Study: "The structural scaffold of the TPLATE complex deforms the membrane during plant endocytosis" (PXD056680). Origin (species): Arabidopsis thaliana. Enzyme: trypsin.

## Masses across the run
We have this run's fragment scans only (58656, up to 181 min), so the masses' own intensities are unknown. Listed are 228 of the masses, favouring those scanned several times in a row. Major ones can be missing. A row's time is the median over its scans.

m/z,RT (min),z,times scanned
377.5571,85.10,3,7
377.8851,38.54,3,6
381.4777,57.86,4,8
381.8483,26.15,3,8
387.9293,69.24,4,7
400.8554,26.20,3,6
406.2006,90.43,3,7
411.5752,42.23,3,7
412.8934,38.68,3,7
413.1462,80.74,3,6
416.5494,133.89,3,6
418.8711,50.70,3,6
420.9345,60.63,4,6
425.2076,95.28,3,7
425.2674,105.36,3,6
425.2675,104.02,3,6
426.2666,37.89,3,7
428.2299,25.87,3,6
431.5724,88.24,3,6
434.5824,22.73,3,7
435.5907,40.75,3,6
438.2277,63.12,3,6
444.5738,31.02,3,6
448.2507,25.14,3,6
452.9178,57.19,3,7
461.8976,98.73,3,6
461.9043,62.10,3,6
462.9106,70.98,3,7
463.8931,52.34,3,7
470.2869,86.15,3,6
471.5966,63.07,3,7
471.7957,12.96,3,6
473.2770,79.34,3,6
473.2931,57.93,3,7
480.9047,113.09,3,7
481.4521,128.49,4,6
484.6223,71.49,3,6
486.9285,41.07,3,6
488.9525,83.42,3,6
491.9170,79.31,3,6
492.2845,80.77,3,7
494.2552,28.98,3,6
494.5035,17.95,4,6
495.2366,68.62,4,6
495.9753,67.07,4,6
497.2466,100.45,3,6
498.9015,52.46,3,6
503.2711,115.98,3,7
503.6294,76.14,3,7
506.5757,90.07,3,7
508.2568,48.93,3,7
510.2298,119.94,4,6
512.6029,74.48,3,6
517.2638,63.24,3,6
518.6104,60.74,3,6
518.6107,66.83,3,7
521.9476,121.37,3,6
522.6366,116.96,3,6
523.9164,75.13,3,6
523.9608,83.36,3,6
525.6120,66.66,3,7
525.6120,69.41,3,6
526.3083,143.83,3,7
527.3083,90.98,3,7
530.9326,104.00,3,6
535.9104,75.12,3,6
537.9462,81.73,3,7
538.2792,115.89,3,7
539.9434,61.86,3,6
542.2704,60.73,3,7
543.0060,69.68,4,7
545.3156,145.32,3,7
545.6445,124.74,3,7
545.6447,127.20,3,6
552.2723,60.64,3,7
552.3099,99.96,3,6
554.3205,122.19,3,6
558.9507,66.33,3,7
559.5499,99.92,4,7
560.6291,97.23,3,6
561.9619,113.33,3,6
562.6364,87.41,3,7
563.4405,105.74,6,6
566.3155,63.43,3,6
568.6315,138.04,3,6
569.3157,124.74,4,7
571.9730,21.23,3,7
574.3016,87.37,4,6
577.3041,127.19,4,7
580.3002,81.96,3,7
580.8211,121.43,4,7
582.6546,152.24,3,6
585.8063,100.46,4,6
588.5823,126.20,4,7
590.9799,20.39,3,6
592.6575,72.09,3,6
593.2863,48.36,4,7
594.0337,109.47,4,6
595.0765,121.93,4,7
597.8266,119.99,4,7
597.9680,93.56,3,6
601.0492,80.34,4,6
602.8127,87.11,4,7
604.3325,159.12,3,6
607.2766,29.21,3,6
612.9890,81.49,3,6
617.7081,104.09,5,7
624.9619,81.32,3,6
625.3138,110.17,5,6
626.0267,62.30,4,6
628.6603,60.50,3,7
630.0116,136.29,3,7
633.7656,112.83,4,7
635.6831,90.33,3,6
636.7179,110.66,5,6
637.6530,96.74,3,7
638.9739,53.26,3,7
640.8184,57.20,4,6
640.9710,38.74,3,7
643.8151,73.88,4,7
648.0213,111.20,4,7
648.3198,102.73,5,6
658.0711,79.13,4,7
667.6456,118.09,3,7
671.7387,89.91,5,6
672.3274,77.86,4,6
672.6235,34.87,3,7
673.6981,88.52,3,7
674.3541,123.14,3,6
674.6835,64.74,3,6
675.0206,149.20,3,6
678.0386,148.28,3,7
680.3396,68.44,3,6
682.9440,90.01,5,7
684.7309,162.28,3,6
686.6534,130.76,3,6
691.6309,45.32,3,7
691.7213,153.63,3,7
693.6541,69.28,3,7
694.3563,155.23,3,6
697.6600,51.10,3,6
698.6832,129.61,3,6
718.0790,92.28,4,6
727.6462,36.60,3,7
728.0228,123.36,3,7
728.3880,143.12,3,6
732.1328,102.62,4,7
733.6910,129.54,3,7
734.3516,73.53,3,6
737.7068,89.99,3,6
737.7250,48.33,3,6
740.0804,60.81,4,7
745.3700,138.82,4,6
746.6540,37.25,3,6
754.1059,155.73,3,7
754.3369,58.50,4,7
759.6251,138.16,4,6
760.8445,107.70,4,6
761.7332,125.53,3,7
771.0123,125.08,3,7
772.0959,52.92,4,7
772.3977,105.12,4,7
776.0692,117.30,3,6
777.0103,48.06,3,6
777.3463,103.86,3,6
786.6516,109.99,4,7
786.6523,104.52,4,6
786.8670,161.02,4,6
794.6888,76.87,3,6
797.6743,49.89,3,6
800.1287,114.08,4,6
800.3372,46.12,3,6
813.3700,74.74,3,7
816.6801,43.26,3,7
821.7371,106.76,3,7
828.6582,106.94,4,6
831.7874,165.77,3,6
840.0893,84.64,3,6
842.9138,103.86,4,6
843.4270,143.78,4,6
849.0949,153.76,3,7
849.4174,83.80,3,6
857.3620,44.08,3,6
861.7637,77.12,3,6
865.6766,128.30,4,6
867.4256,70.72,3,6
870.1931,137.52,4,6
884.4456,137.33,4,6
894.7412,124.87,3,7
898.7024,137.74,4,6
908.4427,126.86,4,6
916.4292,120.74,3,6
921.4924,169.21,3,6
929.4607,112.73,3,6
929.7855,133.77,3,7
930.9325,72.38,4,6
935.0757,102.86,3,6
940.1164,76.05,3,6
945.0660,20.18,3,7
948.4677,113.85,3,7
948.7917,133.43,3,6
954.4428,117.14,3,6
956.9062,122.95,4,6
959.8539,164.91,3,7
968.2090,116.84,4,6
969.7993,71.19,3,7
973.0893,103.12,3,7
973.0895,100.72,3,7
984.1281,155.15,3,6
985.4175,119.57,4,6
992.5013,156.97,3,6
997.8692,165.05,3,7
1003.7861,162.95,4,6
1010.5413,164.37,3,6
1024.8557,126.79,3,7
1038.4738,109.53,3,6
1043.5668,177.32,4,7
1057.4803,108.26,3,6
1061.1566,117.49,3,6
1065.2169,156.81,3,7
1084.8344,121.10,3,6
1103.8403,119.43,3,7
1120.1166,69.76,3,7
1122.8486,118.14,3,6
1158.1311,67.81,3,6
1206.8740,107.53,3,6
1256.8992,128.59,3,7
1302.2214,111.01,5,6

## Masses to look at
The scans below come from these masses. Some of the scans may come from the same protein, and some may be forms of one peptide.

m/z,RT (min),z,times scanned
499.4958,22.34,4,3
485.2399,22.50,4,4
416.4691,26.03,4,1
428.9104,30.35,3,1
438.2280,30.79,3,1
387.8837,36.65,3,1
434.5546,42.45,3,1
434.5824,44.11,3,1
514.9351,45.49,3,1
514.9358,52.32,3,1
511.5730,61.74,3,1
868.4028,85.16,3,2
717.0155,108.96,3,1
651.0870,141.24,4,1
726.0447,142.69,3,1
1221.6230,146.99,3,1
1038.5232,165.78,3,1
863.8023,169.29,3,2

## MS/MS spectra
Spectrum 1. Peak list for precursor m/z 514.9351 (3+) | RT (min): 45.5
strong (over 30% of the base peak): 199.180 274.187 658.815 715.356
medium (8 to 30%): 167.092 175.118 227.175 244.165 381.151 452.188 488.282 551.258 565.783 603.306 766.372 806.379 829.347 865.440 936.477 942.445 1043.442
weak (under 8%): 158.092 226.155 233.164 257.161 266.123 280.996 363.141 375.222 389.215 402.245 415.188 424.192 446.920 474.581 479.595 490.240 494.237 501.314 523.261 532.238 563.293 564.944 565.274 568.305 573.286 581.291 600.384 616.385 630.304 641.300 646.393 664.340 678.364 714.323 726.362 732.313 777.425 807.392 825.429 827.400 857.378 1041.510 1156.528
Fragment matches:
- 175.118: y1 +R
- 274.187: y2 +V
- 389.215: y3 +D
- 488.282: y4 +V
- 603.306: y5 +D
- 766.372: y6 +Y
- 865.440: y7 +V
- 936.477: y8 +A
- 565.783: y9^2+ +H[Carbamidomethyl]
- 630.304: y10^2+ +E
- 658.815: y11^2+ +G
- 715.356: y12^2+ +I
- 227.175: b2 +LI
- 777.425: b7
- 158.092: y1-NH3
- 257.161: y2-NH3
- 199.180: a2
- 266.123: H[Carbamidomethyl]A internal
- 363.141: GEH[Carbamidomethyl]-H2O internal
- 381.151: GEH[Carbamidomethyl] internal
- 452.188: GEH[Carbamidomethyl]A internal
- 494.237: IGEH[Carbamidomethyl] internal
Potential peptides:
1) LIGEH[Carbamidomethyl]AVYDVDVR, 75%
Source protein: Enhancer of mRNA-decapping protein 4 (VCS, Q9LTT8), if the peptide is right

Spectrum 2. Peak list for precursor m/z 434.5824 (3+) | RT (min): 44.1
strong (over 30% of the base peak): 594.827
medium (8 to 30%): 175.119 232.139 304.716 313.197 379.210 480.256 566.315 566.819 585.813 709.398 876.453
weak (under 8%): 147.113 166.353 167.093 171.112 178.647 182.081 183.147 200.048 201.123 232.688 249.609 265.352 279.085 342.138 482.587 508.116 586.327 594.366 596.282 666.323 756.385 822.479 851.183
Fragment matches:
- 175.119: y1 +R
- 232.139: y2 +G
- 379.210: y3 +F
- 480.256: y4 +T
- 666.323: y6 +AD
- 876.453: y8 +PI
- 566.315: y10^2+ +VR
- 594.827: y11^2+ +G
- 171.112: b2 +IG
- 822.479: b8
- 585.813: y11-H2O^2+
- 313.197: GVR internal
- 566.819: y10^2+ isotope
Potential peptides:
1) IGVRPIADTFGR, 99%
Source protein: Magnesium-chelatase subunit ChlH, chloroplastic (CHLH, Q9FNB0)

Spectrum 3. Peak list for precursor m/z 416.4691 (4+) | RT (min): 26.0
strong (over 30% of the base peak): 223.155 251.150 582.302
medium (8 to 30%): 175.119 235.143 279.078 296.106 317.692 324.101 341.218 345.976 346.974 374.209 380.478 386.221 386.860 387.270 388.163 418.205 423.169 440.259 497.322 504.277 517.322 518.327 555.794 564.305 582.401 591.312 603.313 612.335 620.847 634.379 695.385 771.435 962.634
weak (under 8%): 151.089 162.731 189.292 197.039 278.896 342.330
Fragment matches:
- 341.218: y3 +PPK
- 497.322: y4 +R
- 634.379: y5 +H
- 317.692: y5^2+
- 771.435: y6 +H
- 386.221: y6^2+
- 564.305: y9^2+ +NEL
- 620.847: y10^2+ +L
- 324.101: b2 +C[Carbamidomethyl]Y
- 423.169: b3 +V
- 555.794: y9-NH3^2+
- 612.335: y10-NH3^2+
- 296.106: a2
Potential peptides:
1) C[Carbamidomethyl]YVLNELHHRPPK, 99%
Source protein: Pre-mRNA-processing-splicing factor 8A (PRP8A, Q9SSD2)

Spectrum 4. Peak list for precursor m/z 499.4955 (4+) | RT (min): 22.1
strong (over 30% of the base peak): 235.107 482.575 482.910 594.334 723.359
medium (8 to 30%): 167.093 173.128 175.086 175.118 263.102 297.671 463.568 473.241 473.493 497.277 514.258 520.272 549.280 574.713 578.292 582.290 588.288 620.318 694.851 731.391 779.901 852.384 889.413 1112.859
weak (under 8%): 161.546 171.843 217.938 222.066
Fragment matches:
- 175.118: y1 +R
- 497.277: y4 +PPQ
- 594.334: y5 +P
- 297.671: y5^2+
- 731.391: y6 +H
- 582.290: y9^2+ +THH[Carbamidomethyl]
- 694.851: y11^2+ +PQ
- 463.568: y11^3+
- 723.359: y12^2+ +G
- 482.575: y12^3+
- 779.901: y13^2+ +L
- 520.272: y13^3+
- 549.280: y14^3+ +S
- 578.292: y15^3+ +S
- 263.102: b2 +DF
- 235.107: a2
- 482.910: y12^3+ isotope
Potential peptides:
1) DFSSLGPQTHH[Carbamidomethyl]HPPPQR, 35%
2) DFSSLGPQTH[Carbamidomethyl]HHPPPQR, 35%
Localization is not certain.
Source protein: Transcription factor bHLH129 (BHLH129, Q9ZW81), if the peptide is right

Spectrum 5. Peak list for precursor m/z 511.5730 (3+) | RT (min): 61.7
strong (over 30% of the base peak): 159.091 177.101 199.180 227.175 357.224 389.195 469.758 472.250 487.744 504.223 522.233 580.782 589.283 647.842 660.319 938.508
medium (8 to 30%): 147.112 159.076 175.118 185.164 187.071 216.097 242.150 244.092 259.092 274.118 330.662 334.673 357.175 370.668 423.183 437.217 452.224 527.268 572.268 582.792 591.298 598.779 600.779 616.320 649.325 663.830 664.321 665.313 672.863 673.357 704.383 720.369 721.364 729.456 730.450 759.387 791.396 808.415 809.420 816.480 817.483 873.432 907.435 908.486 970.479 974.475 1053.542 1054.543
Fragment matches:
- 175.118: y1 +R
- 452.224: y3 +YN
- 589.283: y4 +H
- 660.319: y5 +A
- 330.662: y5^2+
- 759.387: y6 +V
- 873.432: y7 +N
- 437.217: y7^2+
- 974.475: y8 +T
- 487.744: y8^2+
- 580.782: y9^2+ +W
- 187.071: b2 +AD
- 665.313: y10-NH3^2+
- 159.076: a2
- 159.091: imm(W)
Potential peptides:
1) ADWWTNVAHYNR, 99%
Source protein: Pre-mRNA-processing-splicing factor 8A (PRP8A, Q9SSD2) (or a close relative)

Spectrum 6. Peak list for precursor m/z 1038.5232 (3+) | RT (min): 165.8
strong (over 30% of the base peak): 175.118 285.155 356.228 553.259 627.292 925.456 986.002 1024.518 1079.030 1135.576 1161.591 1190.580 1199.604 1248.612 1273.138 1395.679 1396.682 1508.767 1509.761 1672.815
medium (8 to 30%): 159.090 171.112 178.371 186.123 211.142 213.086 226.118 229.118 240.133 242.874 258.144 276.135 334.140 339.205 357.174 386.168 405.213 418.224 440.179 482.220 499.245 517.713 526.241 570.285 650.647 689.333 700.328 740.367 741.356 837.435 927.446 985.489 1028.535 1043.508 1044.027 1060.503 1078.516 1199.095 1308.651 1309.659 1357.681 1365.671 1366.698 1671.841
Fragment matches:
- 175.118: y1 +R
- 526.241: y4 +GMY
- 627.292: y5 +T
- 740.367: y6 +L
- 925.456: y8 +GQ
- 1024.518: y9 +V
- 1161.591: y10 +H
- 1248.612: y11 +S
- 1395.679: y12 +F
- 1508.767: y13 +I
- 1671.841: y14 +Y
- 985.489: y17^2+ +GLQ
- 1078.516: y19^2+ +AD
- 1199.095: y21^2+ +QL
- 1365.671: y24^2+ +DAF
- 171.112: b2 +LG
- 285.155: b3 +N
- 499.245: b5 +VD
- 570.285: b6 +A
- 689.333: y12-H2O^2+
- 1190.580: y21-NH3^2+
- 482.220: b5-NH3
- 553.259: b6-NH3
- 700.328: b7-NH3
- 276.135: FQ internal
- 334.140: DAF internal
- 357.174: LADG internal
- 386.168: GNVD internal
- 405.213: LQY internal
- 1199.604: y21^2+ isotope
- 1396.682: y12 isotope
- 1509.761: y13 isotope
Potential peptides:
1) LGNVDAFQLADGLQYIFSHVGQLTGMYR, 99%
Source protein: Pre-mRNA-processing-splicing factor 8A (PRP8A, Q9SSD2) (or a close relative)

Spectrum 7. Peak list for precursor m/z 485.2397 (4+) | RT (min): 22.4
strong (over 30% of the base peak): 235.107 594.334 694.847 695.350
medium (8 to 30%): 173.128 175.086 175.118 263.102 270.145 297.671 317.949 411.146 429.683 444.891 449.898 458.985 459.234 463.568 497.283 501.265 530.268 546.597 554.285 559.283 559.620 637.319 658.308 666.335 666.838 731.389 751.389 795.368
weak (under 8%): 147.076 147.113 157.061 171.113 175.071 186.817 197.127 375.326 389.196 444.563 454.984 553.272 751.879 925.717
Fragment matches:
- 175.118: y1 +R
- 497.283: y4 +PPQ
- 594.334: y5 +P
- 297.671: y5^2+
- 731.389: y6 +H
- 666.335: y11^2+
- 444.563: y11^3+
- 694.847: y12^2+ +G
- 463.568: y12^3+
- 751.389: y13^2+ +L
- 501.265: y13^3+
- 530.268: y14^3+ +S
- 559.283: y15^3+ +S
- 263.102: b2 +DF
- 235.107: a2
- 147.076: SS-CO internal
- 157.061: SS-H2O internal
- 171.113: LG internal
- 175.071: SS internal
- 666.838: y11^2+ isotope
- 695.350: y12^2+ isotope
Potential peptides:
1) DFSSLGPQTHHHPPPQR, 99%
Source protein: Transcription factor bHLH129 (BHLH129, Q9ZW81)

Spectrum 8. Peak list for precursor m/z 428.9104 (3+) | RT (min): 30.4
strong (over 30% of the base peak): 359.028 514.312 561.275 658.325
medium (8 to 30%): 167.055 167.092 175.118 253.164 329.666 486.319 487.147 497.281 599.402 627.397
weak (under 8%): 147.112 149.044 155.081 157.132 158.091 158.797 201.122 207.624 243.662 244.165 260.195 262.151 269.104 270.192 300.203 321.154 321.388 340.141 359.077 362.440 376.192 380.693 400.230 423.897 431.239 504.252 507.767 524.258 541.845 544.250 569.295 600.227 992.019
Fragment matches:
- 175.118: y1 +R
- 262.151: y2 +S
- 376.192: y3 +N
- 504.252: y4 +Q
- 561.275: y5 +G
- 658.325: y6 +P
- 329.666: y6^2+
- 270.192: b2 +IR
- 514.312: b4 +PF
- 627.397: b5 +L
- 158.091: y1-NH3
- 544.250: y5-NH3
- 321.154: y6-NH3^2+
- 253.164: b2-NH3
- 497.281: b4-NH3
- 486.319: a4
- 599.402: a5
- 155.081: PG internal
Potential peptides:
1) IRPFLPGQNSR, 99%
Source protein: Kinesin-like protein KIN-14J (KIN14J, B3H6Z8)

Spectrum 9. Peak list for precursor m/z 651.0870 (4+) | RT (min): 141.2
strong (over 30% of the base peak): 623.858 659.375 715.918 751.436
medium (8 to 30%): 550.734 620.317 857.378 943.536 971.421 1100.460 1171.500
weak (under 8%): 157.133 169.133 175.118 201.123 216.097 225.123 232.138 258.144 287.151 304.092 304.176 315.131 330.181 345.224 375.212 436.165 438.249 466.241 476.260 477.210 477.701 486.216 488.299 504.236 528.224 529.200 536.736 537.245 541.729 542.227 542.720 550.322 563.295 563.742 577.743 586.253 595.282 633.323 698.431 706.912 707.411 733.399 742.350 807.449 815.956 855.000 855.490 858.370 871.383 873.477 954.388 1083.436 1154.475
Fragment matches:
- 175.118: y1 +R
- 232.138: y2 +G
- 345.224: y3 +L
- 476.260: y4 +M
- 563.295: y5 +S
- 620.317: y6 +G
- 733.399: y7 +L
- 943.536: y9 +PI
- 550.322: y10^2+ +R
- 623.858: y11^2+ +F
- 659.375: y12^2+ +A
- 715.918: y13^2+ +L
- 751.436: y14^2+ +A
- 815.956: y15^2+ +E
- 216.097: b2 +TN
- 466.241: b4 +LH
- 595.282: b5 +E
- 742.350: b6 +F
- 857.378: b7 +D
- 971.421: b8 +N
- 486.216: b8^2+
- 1100.460: b9 +E
- 550.734: b9^2+
- 1171.500: b10 +A
- 586.253: b10^2+
- 706.912: y13-H2O^2+
- 807.449: y15-NH3^2+
- 954.388: b8-NH3
- 477.210: b8-H2O^2+
- 477.701: b8-NH3^2+
- 1083.436: b9-NH3
- 541.729: b9-H2O^2+
- 542.227: b9-NH3^2+
- 1154.475: b10-NH3
- 577.743: b10-NH3^2+
- 258.144: LGS internal
- 304.176: FR internal
- 315.131: NEA internal
- 375.212: AFR internal
- 488.299: LAFR internal
- 529.200: HEFD internal
- 707.411: y13-H2O^2+ isotope
Potential peptides:
1) TNLHEFDNEALAFRPILGSMLGR, 99%
Source protein: SUPPRESSOR-OF-WHITE-APRICOT/SURP RNA-binding domain containing protein 1 (SWAP1, O49570)

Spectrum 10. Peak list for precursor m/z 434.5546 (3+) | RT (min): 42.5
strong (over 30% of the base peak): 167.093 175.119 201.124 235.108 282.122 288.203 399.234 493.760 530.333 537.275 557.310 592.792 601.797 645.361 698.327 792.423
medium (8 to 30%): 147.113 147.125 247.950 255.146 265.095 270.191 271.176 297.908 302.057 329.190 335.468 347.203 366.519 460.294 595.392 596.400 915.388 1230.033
Fragment matches:
- 175.119: y1 +R
- 288.203: y2 +L
- 530.333: y4 +LE
- 645.361: y5 +D
- 792.423: y6 +F
- 493.760: y7^2+ +H[Carbamidomethyl]
- 537.275: y8^2+ +S
- 601.797: y9^2+ +E
- 271.176: y2-NH3
- 399.234: y3-H2O
- 592.792: y9-H2O^2+
- 201.124: a2
- 282.122: SH[Carbamidomethyl] internal
Potential peptides:
1) VESH[Carbamidomethyl]FDLELR, 90%
Source protein: Pre-mRNA-processing-splicing factor 8A (PRP8A, Q9SSD2) (or a close relative)

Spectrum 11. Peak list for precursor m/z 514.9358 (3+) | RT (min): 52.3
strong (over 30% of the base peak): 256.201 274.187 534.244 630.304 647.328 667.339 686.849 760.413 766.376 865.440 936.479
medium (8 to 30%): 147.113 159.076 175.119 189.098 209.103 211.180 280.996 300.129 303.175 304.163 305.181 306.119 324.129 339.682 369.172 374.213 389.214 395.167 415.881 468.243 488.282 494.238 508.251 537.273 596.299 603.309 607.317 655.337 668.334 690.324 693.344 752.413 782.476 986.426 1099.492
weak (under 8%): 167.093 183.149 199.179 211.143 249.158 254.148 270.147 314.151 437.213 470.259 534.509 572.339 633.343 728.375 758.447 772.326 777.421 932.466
Fragment matches:
- 175.119: y1 +R
- 274.187: y2 +V
- 389.214: y3 +D
- 488.282: y4 +V
- 603.309: y5 +D
- 766.376: y6 +Y
- 865.440: y7 +V
- 936.479: y8 +A
- 537.273: y9^2+ +H
- 630.304: y11^2+ +GE
- 686.849: y12^2+ +I
- 470.259: b4
- 607.317: b5 +H
- 304.163: b5^2+
- 339.682: b6^2+ +A
- 777.421: b7 +V
- 256.201: a2
- 209.103: HA internal
- 306.119: GEH-H2O internal
- 324.129: GEH internal
- 395.167: GEHA internal
- 437.213: IGEH internal
Potential peptides:
1) [Carbamidomethyl]-LIGEHAVYDVDVR, 85%
Source protein: Enhancer of mRNA-decapping protein 4 (VCS, Q9LTT8)

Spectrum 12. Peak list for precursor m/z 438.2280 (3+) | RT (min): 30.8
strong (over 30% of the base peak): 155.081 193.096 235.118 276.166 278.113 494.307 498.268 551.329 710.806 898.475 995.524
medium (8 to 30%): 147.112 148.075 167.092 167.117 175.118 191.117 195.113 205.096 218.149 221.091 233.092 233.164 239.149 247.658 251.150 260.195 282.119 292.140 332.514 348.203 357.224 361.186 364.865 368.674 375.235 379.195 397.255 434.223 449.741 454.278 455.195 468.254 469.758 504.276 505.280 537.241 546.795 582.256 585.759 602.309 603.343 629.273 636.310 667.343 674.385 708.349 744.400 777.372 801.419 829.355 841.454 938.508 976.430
Fragment matches:
- 147.112: y1 +K
- 260.195: y2 +L
- 454.278: y3 +H[Carbamidomethyl]
- 551.329: y4 +P
- 276.166: y4^2+
- 801.419: y6 +SY
- 898.475: y7 +P
- 449.741: y7^2+
- 995.524: y8 +P
- 498.268: y8^2+
- 332.514: y8^3+
- 546.795: y9^2+ +P
- 364.865: y9^3+
- 221.091: b2 +YG
- 193.096: a2
- 379.195: PPPS internal
Potential peptides:
1) YGPPPSYPH[Carbamidomethyl]LK, 60%
Source protein: Spliceosome associated protein-like (F17L22.120, Q9SVT1), if the peptide is right

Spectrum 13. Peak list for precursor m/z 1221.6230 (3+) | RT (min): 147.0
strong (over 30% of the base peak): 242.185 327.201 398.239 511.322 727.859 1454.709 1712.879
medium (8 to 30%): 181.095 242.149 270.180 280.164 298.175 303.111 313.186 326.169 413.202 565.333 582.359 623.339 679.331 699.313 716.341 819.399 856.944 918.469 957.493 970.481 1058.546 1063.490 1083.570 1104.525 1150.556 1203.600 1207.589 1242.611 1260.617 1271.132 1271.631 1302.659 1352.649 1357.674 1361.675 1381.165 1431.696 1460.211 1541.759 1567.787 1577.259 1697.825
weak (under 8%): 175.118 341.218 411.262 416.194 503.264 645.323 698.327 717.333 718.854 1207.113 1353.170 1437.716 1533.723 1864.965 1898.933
Fragment matches:
- 175.118: y1 +R
- 957.493: y8
- 1058.546: y9 +T
- 1260.617: y11 +SD
- 1357.674: y12 +P
- 679.331: y12^2+
- 1454.709: y13 +P
- 727.859: y13^2+
- 1567.787: y14 +I
- 1864.965: y17 +PTV
- 303.111: b2 +[Carbamyl]-MQ
- 416.194: b3 +I
- 716.341: b7
- 1063.490: b10 +PYS
- 1242.611: y11-H2O
- 718.854: y13-H2O^2+
- 698.327: b7-H2O
- 699.313: b7-NH3
- 280.164: SPL-H2O internal
- 298.175: SPL internal
- 326.169: PLD internal
- 411.262: LSPL internal
- 413.202: SPLD internal
- 623.339: PLSPLD internal
- 645.323: PYSPLS internal
Potential peptides:
1) [Carbamyl]-MQIGSGVPYSPLSPLDIPTVIPPSDTPQSEVLER, 35%
Source protein: SUPPRESSOR-OF-WHITE-APRICOT/SURP RNA-binding domain containing protein 1 (SWAP1, O49570), if the peptide is right

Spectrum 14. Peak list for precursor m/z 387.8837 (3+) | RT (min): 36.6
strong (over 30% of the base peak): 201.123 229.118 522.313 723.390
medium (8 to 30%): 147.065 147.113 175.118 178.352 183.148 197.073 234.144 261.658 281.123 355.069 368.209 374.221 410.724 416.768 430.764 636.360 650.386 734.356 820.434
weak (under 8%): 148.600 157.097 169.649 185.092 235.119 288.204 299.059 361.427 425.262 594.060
Fragment matches:
- 175.118: y1 +R
- 288.204: y2 +L
- 425.262: y3 +H
- 522.313: y4 +P
- 261.658: y4^2+
- 636.360: y5 +N
- 723.390: y6 +S
- 820.434: y7 +P
- 410.724: y7^2+
- 229.118: b2 +DL
- 201.123: a2
- 157.097: PS-CO internal
- 185.092: PS internal
- 235.119: PH internal
Potential peptides:
1) DLLPSNPHLR, 99%
Source protein: DExH-box ATP-dependent RNA helicase DExH6 (HVT1, F4INY4) (or a close relative)

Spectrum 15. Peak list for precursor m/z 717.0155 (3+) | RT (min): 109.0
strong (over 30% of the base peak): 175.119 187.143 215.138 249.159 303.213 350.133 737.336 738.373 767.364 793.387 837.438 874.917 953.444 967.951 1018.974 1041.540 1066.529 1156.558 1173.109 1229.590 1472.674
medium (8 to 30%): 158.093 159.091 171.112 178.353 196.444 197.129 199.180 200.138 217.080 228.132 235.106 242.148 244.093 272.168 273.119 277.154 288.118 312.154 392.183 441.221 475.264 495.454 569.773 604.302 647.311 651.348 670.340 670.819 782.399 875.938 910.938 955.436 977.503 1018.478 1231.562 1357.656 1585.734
Fragment matches:
- 175.119: y1 +R
- 303.213: y2 +K
- 475.264: y4 +GD
- 604.302: y5 +E
- 767.364: y6 +Y
- 953.444: y7 +W
- 1066.529: y8 +L
- 1229.590: y9 +Y
- 1357.656: y10 +Q
- 1472.674: y11 +D
- 793.387: y12^2+ +L
- 874.917: y13^2+ +Y
- 967.951: y15^2+ +DA
- 1018.478: y16^2+ +T
- 215.138: b2 +IT
- 158.093: y1-NH3
- 670.819: y10-NH3^2+
- 197.129: b2-H2O
- 312.154: b3-H2O
- 187.143: a2
- 217.080: TD internal
- 235.106: AY internal
- 244.093: DQ internal
- 249.159: YL-CO internal
- 277.154: YL internal
- 288.118: TDA internal
- 350.133: DAY internal
- 392.183: YLD internal
- 159.091: imm(W)
- 1018.974: y16^2+ isotope
Potential peptides:
1) ITDAYLDQYLWYEGDKR, 99%
Source protein: Pre-mRNA-processing-splicing factor 8A (PRP8A, Q9SSD2) (or a close relative)

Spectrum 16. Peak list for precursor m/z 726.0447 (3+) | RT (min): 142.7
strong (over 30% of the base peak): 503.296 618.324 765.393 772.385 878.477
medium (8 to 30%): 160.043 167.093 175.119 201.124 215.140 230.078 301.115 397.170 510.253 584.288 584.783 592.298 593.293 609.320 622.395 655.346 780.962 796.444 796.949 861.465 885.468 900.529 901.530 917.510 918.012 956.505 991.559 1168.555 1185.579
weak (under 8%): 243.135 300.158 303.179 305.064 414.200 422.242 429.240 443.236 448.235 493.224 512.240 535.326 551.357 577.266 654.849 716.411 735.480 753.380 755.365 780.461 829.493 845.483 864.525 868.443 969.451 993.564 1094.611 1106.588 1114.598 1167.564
Fragment matches:
- 175.119: y1 +R
- 303.179: y2 +Q
- 503.296: y4 +SL
- 618.324: y5 +D
- 765.393: y6 +F
- 878.477: y7 +L
- 991.559: y8 +I
- 1106.588: y9 +D
- 397.170: b3 +QMH
- 510.253: b4 +I
- 609.320: b5 +V
- 772.385: b6 +Y
- 885.468: b7 +L
- 443.236: b7^2+
- 956.505: b8 +A
- 1185.579: b10 +ND
- 593.293: b10^2+
- 493.224: b4-NH3
- 592.298: b5-NH3
- 755.365: b6-NH3
- 868.443: b7-NH3
- 1167.564: b10-H2O
- 1168.555: b10-NH3
- 584.288: b10-H2O^2+
- 584.783: b10-NH3^2+
- 201.124: SL internal
- 230.078: ND internal
- 301.115: AND internal
- 414.200: LAND internal
Potential peptides:
1) QMHIVYLANDILFDSLQR, 99%
Source protein: SUPPRESSOR-OF-WHITE-APRICOT/SURP RNA-binding domain containing protein 1 (SWAP1, O49570)

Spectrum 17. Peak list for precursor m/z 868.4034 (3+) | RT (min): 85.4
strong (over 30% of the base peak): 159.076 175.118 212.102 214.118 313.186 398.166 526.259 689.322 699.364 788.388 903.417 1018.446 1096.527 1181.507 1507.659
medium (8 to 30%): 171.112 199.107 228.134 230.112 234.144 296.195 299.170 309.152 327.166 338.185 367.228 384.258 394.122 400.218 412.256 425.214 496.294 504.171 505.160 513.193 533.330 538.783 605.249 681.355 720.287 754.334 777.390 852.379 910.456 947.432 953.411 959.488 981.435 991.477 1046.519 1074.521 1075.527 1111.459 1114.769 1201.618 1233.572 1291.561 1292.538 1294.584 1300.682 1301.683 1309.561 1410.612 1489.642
Fragment matches: no assignments
Potential peptides: none found

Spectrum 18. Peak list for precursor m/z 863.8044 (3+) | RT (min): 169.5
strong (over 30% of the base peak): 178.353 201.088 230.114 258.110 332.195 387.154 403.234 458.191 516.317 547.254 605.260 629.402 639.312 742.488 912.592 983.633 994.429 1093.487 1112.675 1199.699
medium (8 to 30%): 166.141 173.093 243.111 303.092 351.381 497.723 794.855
Fragment matches:
- 332.195: y3 +NAK
- 403.234: y4 +A
- 516.317: y5 +L
- 629.402: y6 +L
- 742.488: y7 +L
- 912.592: y9 +GL
- 983.633: y10 +A
- 1112.675: y11 +E
- 1199.699: y12 +S
- 258.110: b2 +[Carbamidomethyl]-AE
- 387.154: b3 +E
- 458.191: b4 +A
- 605.260: b5 +F
- 994.429: b8 +FNQ
- 230.114: a2
- 173.093: EA-CO internal
- 201.088: EA internal
- 243.111: NQ internal
Potential peptides:
1) [Carbamidomethyl]-AEEAFFNQVIALSEAGLLLLANAK, 35%
2) AE[Carbamidomethyl]EAFFNQVIALSEAGLLLLANAK, 20%
3) AEE[Carbamidomethyl]AFFNQVIALSEAGLLLLANAK, 15%
Localization is not certain.
Source protein: Enhancer of mRNA-decapping protein 4 (VCS, Q9LTT8), if the peptide is right

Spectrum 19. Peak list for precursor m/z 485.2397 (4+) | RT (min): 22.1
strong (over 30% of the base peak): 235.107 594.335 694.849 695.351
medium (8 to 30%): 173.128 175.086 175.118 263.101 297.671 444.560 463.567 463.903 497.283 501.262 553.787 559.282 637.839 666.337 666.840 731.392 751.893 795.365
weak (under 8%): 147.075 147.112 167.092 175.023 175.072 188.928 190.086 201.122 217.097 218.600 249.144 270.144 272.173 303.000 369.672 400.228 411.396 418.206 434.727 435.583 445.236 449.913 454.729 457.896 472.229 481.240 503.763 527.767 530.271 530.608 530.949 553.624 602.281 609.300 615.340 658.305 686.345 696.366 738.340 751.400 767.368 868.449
Same precursor as scan 7 and at about the same time. Recurring here: scan 7's y6, y11^2+, y11^3+, y12^2+, y12^3+, y13^3+, y14^3+ and y15^3+.
Fragment matches:
- 175.118: y1 +R
- 400.228: y3 +PQ
- 497.283: y4 +P
- 249.144: y4^2+
- 594.335: y5 +P
- 297.671: y5^2+
- 731.392: y6 +H
- 868.449: y7 +H
- 434.727: y7^2+
- 553.787: y9^2+ +TH
- 666.337: y11^2+ +PQ
- 444.560: y11^3+
- 694.849: y12^2+ +G
- 463.567: y12^3+
- 501.262: y13^3+ +L
- 530.271: y14^3+ +S
- 559.282: y15^3+ +S
- 263.101: b2 +DF
- 609.300: y10-NH3^2+
- 235.107: a2
- 147.075: SS-CO internal
- 173.128: SL-CO internal
- 175.072: SS internal
- 201.122: SL internal
- 738.340: PQTHHH internal
- 463.903: y12^3+ isotope
- 530.608: y14^3+ isotope
- 666.840: y11^2+ isotope
- 695.351: y12^2+ isotope
Potential peptides:
1) DFSSLGPQTHHHPPPQR, 99%
Source protein: Transcription factor bHLH129 (BHLH129, Q9ZW81)

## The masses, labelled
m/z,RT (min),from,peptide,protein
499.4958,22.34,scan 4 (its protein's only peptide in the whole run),DFSSLGPQTHH[Carbamidomethyl]HPPPQR (only a guess),"BHLH129, if the peptide is right (rests on one peptide)"
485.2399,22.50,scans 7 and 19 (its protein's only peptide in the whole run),DFSSLGPQTHHHPPPQR,BHLH129 (rests on one peptide)
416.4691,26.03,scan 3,C[Carbamidomethyl]YVLNELHHRPPK,PRP8A
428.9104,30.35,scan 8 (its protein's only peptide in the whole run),IRPFLPGQNSR,KIN14J (rests on one peptide)
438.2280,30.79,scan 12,YGPPPSYPH[Carbamidomethyl]LK (uncertain),"F17L22.120, if the peptide is right"
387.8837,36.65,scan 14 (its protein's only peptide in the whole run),DLLPSNPHLR,HVT1 (or a close relative) (rests on one peptide)
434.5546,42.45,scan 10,VESH[Carbamidomethyl]FDLELR,PRP8A (or a close relative)
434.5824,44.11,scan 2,IGVRPIADTFGR,CHLH
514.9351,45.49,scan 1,LIGEH[Carbamidomethyl]AVYDVDVR (uncertain),"VCS, if the peptide is right"
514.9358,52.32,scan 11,[Carbamidomethyl]-LIGEHAVYDVDVR,VCS
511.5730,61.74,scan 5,ADWWTNVAHYNR,PRP8A (or a close relative)
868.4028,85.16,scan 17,no label,-
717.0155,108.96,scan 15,ITDAYLDQYLWYEGDKR,PRP8A (or a close relative)
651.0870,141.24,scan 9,TNLHEFDNEALAFRPILGSMLGR,SWAP1
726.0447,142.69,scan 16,QMHIVYLANDILFDSLQR,SWAP1
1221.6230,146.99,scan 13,[Carbamyl]-MQIGSGVPYSPLSPLDIPTVIPPSDTPQSEVLER (only a guess),"SWAP1, if the peptide is right"
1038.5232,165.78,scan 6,LGNVDAFQLADGLQYIFSHVGQLTGMYR,PRP8A (or a close relative)
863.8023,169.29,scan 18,[Carbamidomethyl]-AEEAFFNQVIALSEAGLLLLANAK (only a guess),"VCS, if the peptide is right"

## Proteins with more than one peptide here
- Scans 3, 5, 6, 10 and 15: 5 peptides of Pre-mRNA-processing-splicing factor 8A (PRP8A, Q9SSD2). These scans cover residues 476-488, 589-616, 700-709, 770-781 and 940-956 of its 2359 residues. 4 of the peptides could also come from a close relative.
- Scans 9 and 16: 2 peptides of SUPPRESSOR-OF-WHITE-APRICOT/SURP RNA-binding domain containing protein 1 (SWAP1, O49570). These scans cover residues 323-340 and 342-364 of its 650 residues. Scan 13 may belong here too.